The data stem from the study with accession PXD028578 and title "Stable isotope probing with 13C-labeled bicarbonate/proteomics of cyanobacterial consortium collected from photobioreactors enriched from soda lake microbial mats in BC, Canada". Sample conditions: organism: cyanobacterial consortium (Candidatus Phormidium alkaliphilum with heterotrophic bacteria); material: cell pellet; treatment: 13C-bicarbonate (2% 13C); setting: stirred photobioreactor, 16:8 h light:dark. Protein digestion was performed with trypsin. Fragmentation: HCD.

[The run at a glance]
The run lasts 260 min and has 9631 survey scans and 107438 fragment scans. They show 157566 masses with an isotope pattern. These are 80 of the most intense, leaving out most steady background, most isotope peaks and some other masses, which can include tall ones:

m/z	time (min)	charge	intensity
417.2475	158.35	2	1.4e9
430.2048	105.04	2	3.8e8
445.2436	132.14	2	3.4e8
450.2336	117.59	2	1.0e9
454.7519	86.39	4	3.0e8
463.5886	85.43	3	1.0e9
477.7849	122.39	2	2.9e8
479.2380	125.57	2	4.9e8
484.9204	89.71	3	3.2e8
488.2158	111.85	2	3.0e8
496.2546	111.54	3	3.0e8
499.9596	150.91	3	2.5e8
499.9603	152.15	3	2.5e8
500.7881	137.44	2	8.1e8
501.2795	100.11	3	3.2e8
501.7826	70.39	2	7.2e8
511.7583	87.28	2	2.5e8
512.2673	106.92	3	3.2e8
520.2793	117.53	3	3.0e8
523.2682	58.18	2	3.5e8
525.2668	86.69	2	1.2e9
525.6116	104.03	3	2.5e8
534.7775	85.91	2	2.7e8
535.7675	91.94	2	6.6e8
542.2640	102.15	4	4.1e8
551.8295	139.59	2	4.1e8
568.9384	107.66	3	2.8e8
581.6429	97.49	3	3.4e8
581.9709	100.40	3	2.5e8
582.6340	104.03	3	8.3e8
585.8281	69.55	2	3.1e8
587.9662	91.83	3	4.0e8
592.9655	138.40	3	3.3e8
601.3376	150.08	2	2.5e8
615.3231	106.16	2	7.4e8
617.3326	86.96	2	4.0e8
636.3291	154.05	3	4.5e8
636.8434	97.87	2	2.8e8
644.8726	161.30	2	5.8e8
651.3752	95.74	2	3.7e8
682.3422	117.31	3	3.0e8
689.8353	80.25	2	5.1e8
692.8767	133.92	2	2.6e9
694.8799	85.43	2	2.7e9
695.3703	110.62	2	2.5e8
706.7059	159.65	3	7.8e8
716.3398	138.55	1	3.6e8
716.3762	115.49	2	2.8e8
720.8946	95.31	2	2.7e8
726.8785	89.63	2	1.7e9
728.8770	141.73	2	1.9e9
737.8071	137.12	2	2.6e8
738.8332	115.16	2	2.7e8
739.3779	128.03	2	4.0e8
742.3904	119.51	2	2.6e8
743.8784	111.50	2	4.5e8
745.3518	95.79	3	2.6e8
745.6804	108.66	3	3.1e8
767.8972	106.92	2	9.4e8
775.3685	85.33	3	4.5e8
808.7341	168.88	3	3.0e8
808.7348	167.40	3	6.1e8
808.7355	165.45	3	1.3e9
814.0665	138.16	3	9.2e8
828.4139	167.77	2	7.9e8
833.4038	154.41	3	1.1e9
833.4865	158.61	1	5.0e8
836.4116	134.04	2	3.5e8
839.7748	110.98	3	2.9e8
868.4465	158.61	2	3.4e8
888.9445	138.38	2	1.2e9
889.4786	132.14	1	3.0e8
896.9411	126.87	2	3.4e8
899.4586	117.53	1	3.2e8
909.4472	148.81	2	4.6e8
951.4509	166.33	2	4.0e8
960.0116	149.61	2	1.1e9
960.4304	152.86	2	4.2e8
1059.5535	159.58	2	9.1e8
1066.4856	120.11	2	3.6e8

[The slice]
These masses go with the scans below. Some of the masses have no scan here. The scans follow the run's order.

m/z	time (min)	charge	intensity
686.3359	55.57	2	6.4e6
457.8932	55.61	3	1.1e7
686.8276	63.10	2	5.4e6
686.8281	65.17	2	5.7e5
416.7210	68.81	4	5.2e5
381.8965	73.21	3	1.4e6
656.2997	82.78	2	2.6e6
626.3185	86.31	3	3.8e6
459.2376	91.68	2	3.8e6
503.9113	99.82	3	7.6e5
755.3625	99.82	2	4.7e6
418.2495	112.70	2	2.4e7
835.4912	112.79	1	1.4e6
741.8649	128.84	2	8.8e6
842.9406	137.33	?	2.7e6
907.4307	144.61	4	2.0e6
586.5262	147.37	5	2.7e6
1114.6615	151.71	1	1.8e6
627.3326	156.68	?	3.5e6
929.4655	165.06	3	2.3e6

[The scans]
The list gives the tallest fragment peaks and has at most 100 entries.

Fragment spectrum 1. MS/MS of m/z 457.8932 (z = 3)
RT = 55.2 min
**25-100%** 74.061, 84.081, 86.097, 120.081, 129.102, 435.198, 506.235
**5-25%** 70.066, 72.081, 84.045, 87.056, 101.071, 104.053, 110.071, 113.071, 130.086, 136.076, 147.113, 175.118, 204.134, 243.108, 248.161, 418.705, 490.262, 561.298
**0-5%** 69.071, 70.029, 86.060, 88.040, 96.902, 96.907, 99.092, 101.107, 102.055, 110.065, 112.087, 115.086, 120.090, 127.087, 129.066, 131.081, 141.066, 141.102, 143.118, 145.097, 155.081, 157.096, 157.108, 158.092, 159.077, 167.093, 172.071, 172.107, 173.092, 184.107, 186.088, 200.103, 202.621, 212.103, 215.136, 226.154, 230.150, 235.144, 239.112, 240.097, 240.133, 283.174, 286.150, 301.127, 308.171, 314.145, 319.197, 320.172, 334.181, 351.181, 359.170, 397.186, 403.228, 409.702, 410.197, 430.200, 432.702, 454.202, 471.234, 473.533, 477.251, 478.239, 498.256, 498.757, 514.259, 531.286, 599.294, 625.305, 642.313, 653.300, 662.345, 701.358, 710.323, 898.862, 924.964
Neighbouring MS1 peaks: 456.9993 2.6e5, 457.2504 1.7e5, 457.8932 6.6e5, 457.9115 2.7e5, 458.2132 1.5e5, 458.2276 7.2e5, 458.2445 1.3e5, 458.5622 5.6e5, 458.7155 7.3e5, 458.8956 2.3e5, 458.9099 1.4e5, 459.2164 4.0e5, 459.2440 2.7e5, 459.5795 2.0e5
Rank 1: RYDAFGTAGNATK [99%]
Matched peaks: {"y1": 147.113, "y1(2+)": 74.061, "y2": 248.161, "y3": 319.197, "y5": 490.262, "y6": 561.298, "y7": 662.345, "b2": 320.172, "b3": 435.198, "b4": 506.235, "b5": 653.300, "b6": 710.323, "y1-H2O": 129.102, "y1-NH3": 130.086, "y2-H2O": 230.150, "y8-H2O": 701.358, "y8-H2O(2+)": 351.181, "b7-H2O(2+)": 397.186, "b8-H2O(2+)": 432.702, "a4": 478.239, "a5": 625.305, "int. AG-CO": 101.071, "int. AG": 129.066, "int. GT-CO": 131.081, "int. GT-H2O": 141.066, "int. TA-CO": 145.097, "int. TA-H2O": 155.081, "int. NA-CO": 158.092, "int. GT": 159.077, "int. GN": 172.071, "int. TA": 173.092, "int. NA": 186.088, "int. AGN": 243.108, "int. AGNA": 314.145, "imm(K-NH3)": 84.081, "imm(N)": 87.056, "imm(D)": 88.040, "imm(K)": 101.107, "imm(R-NH3)": 112.087, "imm(F)": 120.081, "imm(Y)": 136.076}
Likely co-fragmented peptide: GLHYQIQQAQGK (3+, m/z 457.58): y2 204.134, b3 308.171, y4 403.228, b4 471.234, y5 531.286, b5 599.294

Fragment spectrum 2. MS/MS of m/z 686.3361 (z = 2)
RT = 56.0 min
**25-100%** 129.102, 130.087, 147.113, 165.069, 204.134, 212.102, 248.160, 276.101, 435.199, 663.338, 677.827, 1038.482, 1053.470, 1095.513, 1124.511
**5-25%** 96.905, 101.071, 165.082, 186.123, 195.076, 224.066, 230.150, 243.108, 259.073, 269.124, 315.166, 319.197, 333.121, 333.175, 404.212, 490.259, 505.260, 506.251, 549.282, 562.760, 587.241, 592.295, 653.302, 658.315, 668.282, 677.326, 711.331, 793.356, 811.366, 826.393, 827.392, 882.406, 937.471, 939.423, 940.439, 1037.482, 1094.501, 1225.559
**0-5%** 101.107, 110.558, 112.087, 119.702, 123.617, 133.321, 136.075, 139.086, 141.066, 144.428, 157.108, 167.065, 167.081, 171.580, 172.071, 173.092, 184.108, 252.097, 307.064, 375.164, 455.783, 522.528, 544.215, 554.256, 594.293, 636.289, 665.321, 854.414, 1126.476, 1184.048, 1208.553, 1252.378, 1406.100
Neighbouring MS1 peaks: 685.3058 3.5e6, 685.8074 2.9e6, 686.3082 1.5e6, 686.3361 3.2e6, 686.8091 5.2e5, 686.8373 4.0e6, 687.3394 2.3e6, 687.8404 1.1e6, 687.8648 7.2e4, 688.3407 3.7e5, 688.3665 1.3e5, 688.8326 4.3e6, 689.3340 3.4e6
Same neutral mass as scan 1, at another charge. Recurring here: scan 1's b3, b5, y1, y2, y3 and y5.
Rank 1: RYDAFGTAGNATK [99%]
Matched peaks: {"y1": 147.113, "y2": 248.160, "y3": 319.197, "y5": 490.259, "y10": 937.471, "b3": 435.199, "b5": 653.302, "b7": 811.366, "b8": 882.406, "b9": 939.423, "b10": 1053.470, "b11": 1124.511, "b11(2+)": 562.760, "b12": 1225.559, "y1-H2O": 129.102, "y1-NH3": 130.087, "y2-H2O": 230.150, "b7-H2O": 793.356, "a8": 854.414, "prec-H2O(2+)": 677.326, "prec-NH3(2+)": 677.827, "int. AGN": 243.108, "imm(K)": 101.107, "imm(R-NH3)": 112.087, "imm(Y)": 136.075}

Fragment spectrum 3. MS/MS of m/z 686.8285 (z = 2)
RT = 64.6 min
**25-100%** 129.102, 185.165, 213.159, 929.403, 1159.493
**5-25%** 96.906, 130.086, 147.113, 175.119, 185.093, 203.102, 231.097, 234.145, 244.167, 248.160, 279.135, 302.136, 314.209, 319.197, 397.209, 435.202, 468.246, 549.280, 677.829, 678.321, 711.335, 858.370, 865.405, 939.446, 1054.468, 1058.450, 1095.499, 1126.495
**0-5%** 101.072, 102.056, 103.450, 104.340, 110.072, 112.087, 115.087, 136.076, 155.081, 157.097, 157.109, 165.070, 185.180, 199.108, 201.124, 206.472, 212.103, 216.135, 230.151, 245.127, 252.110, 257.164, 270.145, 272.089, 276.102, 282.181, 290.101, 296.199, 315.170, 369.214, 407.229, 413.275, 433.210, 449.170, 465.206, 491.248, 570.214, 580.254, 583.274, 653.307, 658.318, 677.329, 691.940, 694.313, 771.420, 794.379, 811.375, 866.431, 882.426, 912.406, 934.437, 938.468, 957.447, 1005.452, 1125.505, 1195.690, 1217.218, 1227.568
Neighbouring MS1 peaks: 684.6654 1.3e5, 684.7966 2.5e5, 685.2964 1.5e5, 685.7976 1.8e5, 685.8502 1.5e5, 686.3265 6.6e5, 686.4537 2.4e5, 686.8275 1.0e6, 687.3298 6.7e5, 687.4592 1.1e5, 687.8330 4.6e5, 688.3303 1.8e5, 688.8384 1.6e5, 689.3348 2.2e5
Against scan 1, this peptide measures about 0.98 Da heavier. The peaks in common include scan 1's b3, b5, y1, y2 and y3. Moved by the same mass: scan 1's y5 to 491.248.
Rank 1: RYDAFGTAGN(+0.98)ATK [99%]
Matched peaks: {"y1": 147.113, "y2": 248.160, "y3": 319.197, "y5": 491.248, "y10": 938.468, "b3": 435.202, "b5": 653.307, "b7": 811.375, "b8": 882.426, "b9": 939.446, "b10": 1054.468, "b11": 1125.505, "y1-H2O": 129.102, "y1-NH3": 130.086, "y2-H2O": 230.151, "b8-NH3": 865.405, "prec-H2O(2+)": 677.829, "prec-NH3(2+)": 678.321, "imm(R-NH3)": 112.087, "imm(Y)": 136.076}

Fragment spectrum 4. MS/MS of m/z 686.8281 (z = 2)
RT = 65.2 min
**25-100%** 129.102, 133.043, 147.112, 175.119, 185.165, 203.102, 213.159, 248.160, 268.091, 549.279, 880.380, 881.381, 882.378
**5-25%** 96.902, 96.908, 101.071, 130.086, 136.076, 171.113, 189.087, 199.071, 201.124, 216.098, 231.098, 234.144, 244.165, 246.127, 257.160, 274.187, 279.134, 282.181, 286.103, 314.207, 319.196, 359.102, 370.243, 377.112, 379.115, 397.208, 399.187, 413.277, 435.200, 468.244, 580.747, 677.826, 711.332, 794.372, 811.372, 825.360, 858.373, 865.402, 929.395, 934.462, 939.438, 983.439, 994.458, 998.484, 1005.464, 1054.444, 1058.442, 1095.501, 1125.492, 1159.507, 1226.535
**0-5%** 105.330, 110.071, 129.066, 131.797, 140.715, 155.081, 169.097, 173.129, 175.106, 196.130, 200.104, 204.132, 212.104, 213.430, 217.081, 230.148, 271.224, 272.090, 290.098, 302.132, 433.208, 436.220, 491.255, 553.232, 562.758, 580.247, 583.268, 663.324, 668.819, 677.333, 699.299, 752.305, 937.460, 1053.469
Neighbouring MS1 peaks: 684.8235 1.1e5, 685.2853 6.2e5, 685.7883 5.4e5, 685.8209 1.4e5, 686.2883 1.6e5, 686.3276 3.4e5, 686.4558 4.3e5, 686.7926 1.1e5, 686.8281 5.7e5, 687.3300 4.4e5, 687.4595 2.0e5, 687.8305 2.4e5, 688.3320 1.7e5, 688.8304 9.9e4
Same precursor as scan 3. The peaks in common include that scan's b7, b9, b10, b11, y1, y2, y3 and y5.
Rank 1: RYDAFGTAGN(+0.98)ATK [99%]
Matched peaks: {"y1": 147.112, "y2": 248.160, "y3": 319.196, "y5": 491.255, "y7": 663.324, "y11": 1053.469, "b3": 435.200, "b7": 811.372, "b9": 939.438, "b10": 1054.444, "b11": 1125.492, "b12": 1226.535, "y1-H2O": 129.102, "y1-NH3": 130.086, "y2-H2O": 230.148, "prec-H2O(2+)": 677.826, "imm(Y)": 136.076}

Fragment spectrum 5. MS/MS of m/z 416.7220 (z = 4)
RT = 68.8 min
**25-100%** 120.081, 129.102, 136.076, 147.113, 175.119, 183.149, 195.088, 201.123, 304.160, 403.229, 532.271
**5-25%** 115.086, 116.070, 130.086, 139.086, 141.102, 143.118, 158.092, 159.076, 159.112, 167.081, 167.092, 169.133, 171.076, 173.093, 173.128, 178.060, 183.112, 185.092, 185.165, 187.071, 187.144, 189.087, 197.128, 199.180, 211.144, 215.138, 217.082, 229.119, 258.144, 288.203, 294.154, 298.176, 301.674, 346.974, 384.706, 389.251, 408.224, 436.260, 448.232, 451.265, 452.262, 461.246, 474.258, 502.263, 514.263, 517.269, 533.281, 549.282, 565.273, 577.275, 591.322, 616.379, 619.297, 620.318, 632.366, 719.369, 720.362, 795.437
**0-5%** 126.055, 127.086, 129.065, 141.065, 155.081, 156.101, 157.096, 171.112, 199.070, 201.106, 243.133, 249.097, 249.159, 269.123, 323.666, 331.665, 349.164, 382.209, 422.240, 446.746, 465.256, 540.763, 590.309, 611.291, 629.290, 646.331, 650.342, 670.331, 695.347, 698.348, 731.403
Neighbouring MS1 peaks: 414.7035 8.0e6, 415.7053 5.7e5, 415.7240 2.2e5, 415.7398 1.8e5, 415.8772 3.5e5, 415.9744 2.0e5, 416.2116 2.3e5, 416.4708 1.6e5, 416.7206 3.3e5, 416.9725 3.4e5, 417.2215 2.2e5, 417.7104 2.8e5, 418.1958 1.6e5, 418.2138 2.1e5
Rank 1: GHVKPMPLSPSEVER picked at isotope +1 [99%]
Matched peaks: {"y1": 175.119, "y2": 304.160, "y3": 403.229, "y4": 532.271, "y5": 619.297, "b2": 195.088, "b3": 294.154, "b6": 650.342, "b9(2+)": 474.258, "y1-NH3": 158.092, "y4-H2O": 514.263, "y6-H2O": 698.348, "b9-H2O(2+)": 465.256, "a2": 167.092, "int. PLS": 298.176}

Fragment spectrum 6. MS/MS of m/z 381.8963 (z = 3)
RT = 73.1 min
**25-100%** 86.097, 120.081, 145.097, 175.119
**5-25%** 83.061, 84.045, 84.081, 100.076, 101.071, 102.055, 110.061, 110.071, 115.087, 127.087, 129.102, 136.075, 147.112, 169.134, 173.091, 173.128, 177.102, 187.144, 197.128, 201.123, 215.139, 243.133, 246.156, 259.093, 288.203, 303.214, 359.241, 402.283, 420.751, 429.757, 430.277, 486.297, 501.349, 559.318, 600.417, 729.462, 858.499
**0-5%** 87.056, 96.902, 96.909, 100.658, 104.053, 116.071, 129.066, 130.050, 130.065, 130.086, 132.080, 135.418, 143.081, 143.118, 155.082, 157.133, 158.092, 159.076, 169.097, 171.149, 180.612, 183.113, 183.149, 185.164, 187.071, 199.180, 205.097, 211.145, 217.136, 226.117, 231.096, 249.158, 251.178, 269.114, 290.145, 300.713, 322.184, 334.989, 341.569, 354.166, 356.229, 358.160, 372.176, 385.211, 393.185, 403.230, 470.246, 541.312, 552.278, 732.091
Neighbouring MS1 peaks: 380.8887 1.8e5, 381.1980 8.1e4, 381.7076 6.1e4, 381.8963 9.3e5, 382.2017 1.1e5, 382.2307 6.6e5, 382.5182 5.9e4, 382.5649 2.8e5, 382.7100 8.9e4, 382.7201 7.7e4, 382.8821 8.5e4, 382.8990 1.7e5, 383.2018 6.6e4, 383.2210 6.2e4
Rank 1: ATLEEVVVKR [99%]
Matched peaks: {"y1": 175.119, "y2": 303.214, "y3": 402.283, "y4": 501.349, "y4(2+)": 251.178, "y5": 600.417, "y5(2+)": 300.713, "y6": 729.462, "y7": 858.499, "y7(2+)": 429.757, "y8(2+)": 486.297, "b2": 173.091, "y1-NH3": 158.092, "y6-H2O(2+)": 356.229, "y7-H2O(2+)": 420.751, "b2-H2O": 155.082, "a2": 145.097, "int. TL-CO": 187.144, "int. TL-H2O": 197.128, "int. TL": 215.139, "int. EE-CO": 231.096, "int. LE": 243.133, "int. EE": 259.093, "int. LEE-H2O": 354.166, "int. EEV": 358.160, "int. LEE": 372.176, "imm(E-H2O)": 84.045, "imm(K-NH3)": 84.081, "imm(L/I)": 86.097, "imm(E)": 102.055}

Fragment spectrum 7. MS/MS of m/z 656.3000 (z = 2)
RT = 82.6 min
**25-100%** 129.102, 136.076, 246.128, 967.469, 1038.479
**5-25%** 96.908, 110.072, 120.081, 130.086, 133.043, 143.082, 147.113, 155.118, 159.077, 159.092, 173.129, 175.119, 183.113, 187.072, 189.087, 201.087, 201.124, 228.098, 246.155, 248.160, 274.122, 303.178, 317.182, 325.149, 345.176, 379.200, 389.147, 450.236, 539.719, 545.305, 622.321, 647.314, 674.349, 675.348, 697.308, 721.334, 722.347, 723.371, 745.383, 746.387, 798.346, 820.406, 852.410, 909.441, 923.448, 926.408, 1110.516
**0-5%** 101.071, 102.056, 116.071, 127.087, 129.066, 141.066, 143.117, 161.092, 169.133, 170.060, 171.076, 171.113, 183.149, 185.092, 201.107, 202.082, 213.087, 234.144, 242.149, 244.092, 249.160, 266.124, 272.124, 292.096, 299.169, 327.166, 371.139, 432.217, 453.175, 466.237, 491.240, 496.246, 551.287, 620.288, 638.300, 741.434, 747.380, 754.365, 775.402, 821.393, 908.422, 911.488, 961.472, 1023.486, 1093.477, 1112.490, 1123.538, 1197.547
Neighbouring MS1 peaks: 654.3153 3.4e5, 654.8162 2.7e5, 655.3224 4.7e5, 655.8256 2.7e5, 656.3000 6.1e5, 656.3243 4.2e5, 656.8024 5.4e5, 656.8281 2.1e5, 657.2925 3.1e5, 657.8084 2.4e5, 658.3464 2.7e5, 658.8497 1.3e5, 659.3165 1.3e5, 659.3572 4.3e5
Rank 1: C(+57.02)LDAETATAMTK [99%]
Matched peaks: {"y1": 147.113, "y2": 248.160, "y3": 379.200, "y4": 450.236, "y5": 551.287, "y6": 622.321, "y7": 723.371, "y8": 852.410, "y9": 923.448, "y10": 1038.479, "b2": 274.122, "b3": 389.147, "y1-H2O": 129.102, "y1-NH3": 130.086, "b3-H2O": 371.139, "a1": 133.043, "a2": 246.128, "int. TATA": 345.176, "imm(E)": 102.056}

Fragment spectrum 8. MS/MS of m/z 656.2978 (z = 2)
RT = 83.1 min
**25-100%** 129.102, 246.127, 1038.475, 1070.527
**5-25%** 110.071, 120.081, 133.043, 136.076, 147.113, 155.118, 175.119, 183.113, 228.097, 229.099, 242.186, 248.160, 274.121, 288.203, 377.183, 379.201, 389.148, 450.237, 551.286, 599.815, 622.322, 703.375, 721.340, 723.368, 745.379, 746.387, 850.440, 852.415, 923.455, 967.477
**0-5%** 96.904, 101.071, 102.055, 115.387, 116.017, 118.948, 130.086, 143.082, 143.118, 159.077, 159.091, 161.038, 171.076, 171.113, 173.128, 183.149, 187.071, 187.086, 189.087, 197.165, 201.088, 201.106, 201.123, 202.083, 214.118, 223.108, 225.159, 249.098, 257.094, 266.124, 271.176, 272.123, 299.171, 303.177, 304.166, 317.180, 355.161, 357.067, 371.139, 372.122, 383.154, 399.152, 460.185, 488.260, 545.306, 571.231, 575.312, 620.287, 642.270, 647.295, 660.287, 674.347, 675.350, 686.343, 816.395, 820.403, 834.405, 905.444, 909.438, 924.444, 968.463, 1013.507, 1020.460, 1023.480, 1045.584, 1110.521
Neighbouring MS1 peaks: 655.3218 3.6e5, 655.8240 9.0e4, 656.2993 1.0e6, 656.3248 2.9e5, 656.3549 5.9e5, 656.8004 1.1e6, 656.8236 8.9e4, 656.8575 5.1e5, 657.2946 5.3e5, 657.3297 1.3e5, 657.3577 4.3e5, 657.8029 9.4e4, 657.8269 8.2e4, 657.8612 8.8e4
The same precursor as scan 7. Recurring here: that scan's y3, y4, y5, y6, y7, y8, y9 and y10.
Rank 1: C(+57.02)LDAETATAMTK [99%]
Matched peaks: {"y1": 147.113, "y2": 248.160, "y3": 379.201, "y4": 450.237, "y5": 551.286, "y6": 622.322, "y7": 723.368, "y8": 852.415, "y9": 923.455, "y10": 1038.475, "b2": 274.121, "b3": 389.148, "b4": 460.185, "y1-H2O": 129.102, "y1-NH3": 130.086, "y8-H2O": 834.405, "y9-H2O": 905.444, "y10-H2O": 1020.460, "b3-H2O": 371.139, "a1": 133.043, "a2": 246.127, "prec-H2O(2+)": 647.295, "int. DA-CO": 159.077, "int. DA": 187.071, "int. AE": 201.088, "imm(E)": 102.055}
Likely co-fragmented peptide: LKGYFQTGELR (2+, m/z 656.36): y1 175.119, b2 242.186, y2 288.203, y5 575.312, y6 703.375, y7 850.440, y8 1013.507, y9 1070.527

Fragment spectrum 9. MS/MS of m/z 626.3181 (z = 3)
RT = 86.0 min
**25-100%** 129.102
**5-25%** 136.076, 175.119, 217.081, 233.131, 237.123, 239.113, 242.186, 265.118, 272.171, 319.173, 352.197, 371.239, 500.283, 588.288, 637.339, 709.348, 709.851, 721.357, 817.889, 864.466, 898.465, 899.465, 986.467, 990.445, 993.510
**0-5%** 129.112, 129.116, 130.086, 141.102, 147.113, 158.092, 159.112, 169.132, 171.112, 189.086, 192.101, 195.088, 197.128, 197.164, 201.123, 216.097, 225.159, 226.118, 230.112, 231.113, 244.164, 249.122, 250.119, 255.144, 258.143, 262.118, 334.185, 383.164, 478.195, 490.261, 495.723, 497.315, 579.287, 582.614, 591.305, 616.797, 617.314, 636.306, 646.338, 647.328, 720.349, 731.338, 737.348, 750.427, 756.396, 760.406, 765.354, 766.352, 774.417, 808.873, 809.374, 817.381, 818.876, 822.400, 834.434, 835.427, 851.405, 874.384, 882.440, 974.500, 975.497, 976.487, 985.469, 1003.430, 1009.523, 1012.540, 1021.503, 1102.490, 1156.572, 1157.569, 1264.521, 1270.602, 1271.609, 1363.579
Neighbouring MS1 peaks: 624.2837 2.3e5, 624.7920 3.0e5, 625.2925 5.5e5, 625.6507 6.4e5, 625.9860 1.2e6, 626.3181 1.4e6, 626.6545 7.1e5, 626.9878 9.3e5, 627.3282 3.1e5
Rank 1: unassigned

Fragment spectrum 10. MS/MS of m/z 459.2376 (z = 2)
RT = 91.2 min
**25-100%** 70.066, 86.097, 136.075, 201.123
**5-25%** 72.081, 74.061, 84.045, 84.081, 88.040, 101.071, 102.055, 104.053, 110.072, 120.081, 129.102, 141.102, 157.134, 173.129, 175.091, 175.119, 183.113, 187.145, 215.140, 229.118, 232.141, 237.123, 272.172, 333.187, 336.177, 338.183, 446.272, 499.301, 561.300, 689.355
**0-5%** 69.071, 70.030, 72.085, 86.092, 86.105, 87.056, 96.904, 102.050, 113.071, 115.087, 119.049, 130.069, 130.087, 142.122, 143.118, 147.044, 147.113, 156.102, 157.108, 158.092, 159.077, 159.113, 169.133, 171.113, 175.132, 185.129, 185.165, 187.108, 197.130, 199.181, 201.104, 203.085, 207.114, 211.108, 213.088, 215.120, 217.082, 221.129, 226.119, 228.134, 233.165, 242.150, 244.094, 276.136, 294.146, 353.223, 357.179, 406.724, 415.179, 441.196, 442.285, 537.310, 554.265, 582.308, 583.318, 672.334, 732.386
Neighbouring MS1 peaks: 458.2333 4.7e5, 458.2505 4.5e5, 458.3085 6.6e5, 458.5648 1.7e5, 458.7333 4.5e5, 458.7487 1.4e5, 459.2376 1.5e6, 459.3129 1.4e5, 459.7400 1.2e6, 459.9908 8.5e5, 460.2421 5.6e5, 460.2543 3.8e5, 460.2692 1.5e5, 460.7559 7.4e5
Rank 1: DLQDLTGR [99%]
Matched peaks: {"y1": 175.119, "y2": 232.141, "y3": 333.187, "y4": 446.272, "y5": 561.300, "y6": 689.355, "b2": 229.118, "b3": 357.179, "y1-H2O": 157.108, "y1-NH3": 158.092, "y6-NH3": 672.334, "y6-H2O(2+)": 336.177, "b2-H2O": 211.108, "a1": 88.040, "a2": 201.123, "int. TG": 159.077, "int. LT-CO": 187.145, "int. LT-H2O": 197.130, "int. LT": 215.140, "int. LQ": 242.150, "int. QD": 244.094, "imm(T)": 74.061, "imm(Q-NH3)": 84.045, "imm(L/I)": 86.097, "imm(Q)": 101.071}

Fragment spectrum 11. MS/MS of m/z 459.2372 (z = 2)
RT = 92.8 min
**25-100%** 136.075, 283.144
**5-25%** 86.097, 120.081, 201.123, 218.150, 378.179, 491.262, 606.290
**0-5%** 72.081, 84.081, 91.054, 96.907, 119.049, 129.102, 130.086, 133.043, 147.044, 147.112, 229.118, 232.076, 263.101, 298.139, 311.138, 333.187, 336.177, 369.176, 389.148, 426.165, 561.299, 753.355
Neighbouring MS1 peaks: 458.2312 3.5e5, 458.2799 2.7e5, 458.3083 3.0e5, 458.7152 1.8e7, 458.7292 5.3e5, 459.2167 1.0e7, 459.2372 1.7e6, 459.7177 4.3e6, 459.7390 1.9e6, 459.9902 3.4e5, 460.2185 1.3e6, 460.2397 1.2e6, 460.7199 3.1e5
The same precursor as scan 10, but 2 min later. Shared peaks include scan 10's b2, y3 and y5.
Rank 1: DLQDLTGR [90%]
Matched peaks: {"y3": 333.187, "y5": 561.299, "b2": 229.118, "y6-H2O(2+)": 336.177, "a2": 201.123, "imm(L/I)": 86.097}
Likely co-fragmented peptide: YFDIC(+57.02)AK (2+, m/z 458.72): y1 147.112, y2 218.150, b2 311.138, y3 378.179, b3 426.165, y4 491.262, y5 606.290, y6 753.355

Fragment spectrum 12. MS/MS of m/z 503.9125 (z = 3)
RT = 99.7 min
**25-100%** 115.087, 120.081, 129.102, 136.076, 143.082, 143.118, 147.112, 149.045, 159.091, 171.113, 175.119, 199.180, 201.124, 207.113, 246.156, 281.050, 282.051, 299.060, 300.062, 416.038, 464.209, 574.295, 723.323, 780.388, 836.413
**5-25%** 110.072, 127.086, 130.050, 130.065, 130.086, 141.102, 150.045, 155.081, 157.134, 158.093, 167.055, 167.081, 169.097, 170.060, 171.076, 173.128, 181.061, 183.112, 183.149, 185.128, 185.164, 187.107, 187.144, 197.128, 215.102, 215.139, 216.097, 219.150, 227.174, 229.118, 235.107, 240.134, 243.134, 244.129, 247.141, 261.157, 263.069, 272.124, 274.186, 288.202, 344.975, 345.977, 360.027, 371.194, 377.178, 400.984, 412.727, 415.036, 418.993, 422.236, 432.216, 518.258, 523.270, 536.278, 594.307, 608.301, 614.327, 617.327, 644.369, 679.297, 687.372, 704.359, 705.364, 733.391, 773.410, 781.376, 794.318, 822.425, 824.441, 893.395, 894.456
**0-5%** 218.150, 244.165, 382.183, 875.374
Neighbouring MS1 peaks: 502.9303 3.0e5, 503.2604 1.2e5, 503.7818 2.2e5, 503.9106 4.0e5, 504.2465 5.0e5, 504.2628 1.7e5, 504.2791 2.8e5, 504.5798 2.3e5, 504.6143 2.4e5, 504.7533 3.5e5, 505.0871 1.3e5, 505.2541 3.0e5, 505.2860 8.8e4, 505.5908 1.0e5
Rank 1: AAEVFVVDSQSSDR [99%]
Matched peaks: {"y1": 175.119, "y3": 377.178, "y4": 464.209, "y6": 679.297, "y7": 794.318, "y8": 893.395, "b2": 143.082, "b3": 272.124, "b4": 371.194, "b5": 518.258, "b6": 617.327, "y1-NH3": 158.093, "y8-H2O": 875.374, "a2": 115.087, "a3": 244.129, "imm(F)": 120.081}

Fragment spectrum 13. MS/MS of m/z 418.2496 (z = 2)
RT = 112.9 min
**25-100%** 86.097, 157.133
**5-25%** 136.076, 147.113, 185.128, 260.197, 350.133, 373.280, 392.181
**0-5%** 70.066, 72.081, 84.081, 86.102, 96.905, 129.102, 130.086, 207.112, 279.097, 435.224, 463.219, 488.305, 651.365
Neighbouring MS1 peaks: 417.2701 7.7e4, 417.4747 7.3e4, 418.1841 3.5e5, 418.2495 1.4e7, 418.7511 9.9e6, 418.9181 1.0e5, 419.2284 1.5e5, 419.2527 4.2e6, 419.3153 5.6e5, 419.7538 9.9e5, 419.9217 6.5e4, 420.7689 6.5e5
Rank 1: LAYDILK [99%]
Matched peaks: {"y1": 147.113, "y2": 260.197, "y3": 373.280, "y4": 488.305, "y5": 651.365, "b2": 185.128, "b4": 463.219, "y1-H2O": 129.102, "y1-NH3": 130.086, "a2": 157.133, "a4": 435.224, "int. YD": 279.097, "int. AYD": 350.133, "int. YDI": 392.181, "imm(K-NH3)": 84.081, "imm(L/I)": 86.097, "imm(Y)": 136.076}

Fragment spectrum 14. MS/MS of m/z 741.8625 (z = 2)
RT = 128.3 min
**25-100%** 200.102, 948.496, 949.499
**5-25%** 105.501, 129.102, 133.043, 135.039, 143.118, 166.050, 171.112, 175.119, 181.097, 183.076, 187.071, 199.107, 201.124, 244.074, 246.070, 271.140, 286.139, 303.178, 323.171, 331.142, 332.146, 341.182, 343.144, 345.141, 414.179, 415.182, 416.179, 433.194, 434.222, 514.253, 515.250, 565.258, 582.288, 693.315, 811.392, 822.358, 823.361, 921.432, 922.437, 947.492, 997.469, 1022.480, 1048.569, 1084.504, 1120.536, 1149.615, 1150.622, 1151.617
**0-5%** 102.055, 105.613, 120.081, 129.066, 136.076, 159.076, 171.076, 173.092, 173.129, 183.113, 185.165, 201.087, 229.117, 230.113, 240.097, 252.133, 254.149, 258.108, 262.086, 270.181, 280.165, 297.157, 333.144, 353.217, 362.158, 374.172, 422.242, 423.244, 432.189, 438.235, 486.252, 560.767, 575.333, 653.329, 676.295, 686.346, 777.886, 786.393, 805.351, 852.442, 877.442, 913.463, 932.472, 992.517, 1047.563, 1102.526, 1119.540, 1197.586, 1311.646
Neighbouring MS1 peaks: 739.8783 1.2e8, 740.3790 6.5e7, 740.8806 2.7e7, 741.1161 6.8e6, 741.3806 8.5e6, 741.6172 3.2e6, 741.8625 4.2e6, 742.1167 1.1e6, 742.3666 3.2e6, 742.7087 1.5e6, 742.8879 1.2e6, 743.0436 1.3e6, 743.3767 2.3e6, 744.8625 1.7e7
Rank 1: GEVISWASAGSSGFK [90%]
Matched peaks: {"y4": 438.235, "y6": 582.288, "y7": 653.329, "y9": 811.392, "y10": 997.469, "y11": 1084.504, "y12": 1197.586, "b2": 187.071, "b3": 286.139, "b5": 486.252, "y1-H2O": 129.102, "y6-NH3": 565.258, "a2": 159.076, "imm(E)": 102.055, "imm(F)": 120.081}

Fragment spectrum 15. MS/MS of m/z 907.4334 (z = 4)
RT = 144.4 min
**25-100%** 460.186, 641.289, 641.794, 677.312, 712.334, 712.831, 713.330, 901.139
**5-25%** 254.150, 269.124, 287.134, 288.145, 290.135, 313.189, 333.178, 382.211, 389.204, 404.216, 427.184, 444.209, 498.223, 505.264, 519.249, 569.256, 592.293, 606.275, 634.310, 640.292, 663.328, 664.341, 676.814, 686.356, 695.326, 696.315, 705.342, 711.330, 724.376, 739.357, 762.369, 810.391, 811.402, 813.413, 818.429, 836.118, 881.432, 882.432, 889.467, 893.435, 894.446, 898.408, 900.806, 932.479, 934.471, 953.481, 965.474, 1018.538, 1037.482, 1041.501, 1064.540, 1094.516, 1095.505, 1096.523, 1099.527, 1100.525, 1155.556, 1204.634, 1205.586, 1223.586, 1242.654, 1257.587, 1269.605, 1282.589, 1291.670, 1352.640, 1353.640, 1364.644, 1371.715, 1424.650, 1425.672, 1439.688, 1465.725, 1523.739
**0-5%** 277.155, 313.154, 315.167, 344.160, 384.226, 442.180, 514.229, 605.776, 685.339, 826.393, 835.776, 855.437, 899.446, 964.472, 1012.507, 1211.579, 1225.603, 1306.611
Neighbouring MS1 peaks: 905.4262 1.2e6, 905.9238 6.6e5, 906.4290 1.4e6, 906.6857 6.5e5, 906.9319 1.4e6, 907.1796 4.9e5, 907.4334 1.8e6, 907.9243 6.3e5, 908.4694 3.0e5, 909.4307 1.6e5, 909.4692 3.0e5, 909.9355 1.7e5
Rank 1: no peptide assigned

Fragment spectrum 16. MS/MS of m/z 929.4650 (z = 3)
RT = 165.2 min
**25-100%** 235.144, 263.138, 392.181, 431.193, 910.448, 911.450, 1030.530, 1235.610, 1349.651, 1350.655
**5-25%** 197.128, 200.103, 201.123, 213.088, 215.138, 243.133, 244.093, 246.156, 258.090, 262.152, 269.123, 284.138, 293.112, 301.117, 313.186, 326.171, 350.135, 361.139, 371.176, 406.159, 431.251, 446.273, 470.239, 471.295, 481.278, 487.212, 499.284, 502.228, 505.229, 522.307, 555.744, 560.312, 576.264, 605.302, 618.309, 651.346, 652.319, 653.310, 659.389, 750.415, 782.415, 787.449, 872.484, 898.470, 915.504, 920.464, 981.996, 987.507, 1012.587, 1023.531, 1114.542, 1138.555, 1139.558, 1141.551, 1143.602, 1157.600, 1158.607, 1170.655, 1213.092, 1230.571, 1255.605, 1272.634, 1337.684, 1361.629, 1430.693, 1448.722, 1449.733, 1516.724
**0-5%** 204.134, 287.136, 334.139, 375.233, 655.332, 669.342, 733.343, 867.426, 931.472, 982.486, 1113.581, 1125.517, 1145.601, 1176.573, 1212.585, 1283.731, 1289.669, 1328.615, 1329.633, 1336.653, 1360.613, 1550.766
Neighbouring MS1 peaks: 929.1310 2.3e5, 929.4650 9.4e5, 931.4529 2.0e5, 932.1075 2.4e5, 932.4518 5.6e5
Rank 1: VYEIM(+15.99)SKPC(+57.02)IVVNPDLC(+57.02)VEYIAR picked at isotope +2 [98%]
Matched peaks: {"y2": 246.156, "y4": 522.307, "y5": 651.346, "y6": 750.415, "y7": 910.448, "y8": 1023.531, "y9": 1138.555, "y10": 1235.610, "y10(2+)": 618.309, "y11": 1349.651, "y12": 1448.722, "b2": 263.138, "b3": 392.181, "b7": 867.426, "b11": 1336.653, "a2": 235.144, "int. SKP": 313.186, "int. PDL": 326.171, "int. PC(+57.02)I": 371.176, "int. PC(+57.02)IV": 470.239, "y7 isotope": 911.450, "y9 isotope": 1139.558, "y11 isotope": 1350.655, "y12 isotope": 1449.733}

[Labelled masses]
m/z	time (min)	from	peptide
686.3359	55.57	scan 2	RYDAFGTAGNATK
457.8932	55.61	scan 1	RYDAFGTAGNATK
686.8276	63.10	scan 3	RYDAFGTAGN(+0.98)ATK
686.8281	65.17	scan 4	RYDAFGTAGN(+0.98)ATK
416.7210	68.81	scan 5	GHVKPMPLSPSEVER picked at isotope +1
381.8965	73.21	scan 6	ATLEEVVVKR
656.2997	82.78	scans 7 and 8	C(+57.02)LDAETATAMTK
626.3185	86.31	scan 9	unassigned
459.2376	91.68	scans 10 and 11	DLQDLTGR
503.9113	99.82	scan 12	AAEVFVVDSQSSDR
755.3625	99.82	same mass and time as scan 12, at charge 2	AAEVFVVDSQSSDR
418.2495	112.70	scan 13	LAYDILK
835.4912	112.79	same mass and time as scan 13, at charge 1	LAYDILK
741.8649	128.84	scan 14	GEVISWASAGSSGFK
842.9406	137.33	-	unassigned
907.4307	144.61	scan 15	unassigned
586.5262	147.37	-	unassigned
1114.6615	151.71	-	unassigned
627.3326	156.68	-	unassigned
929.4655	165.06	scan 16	VYEIM(+15.99)SKPC(+57.02)IVVNPDLC(+57.02)VEYIAR picked at isotope +2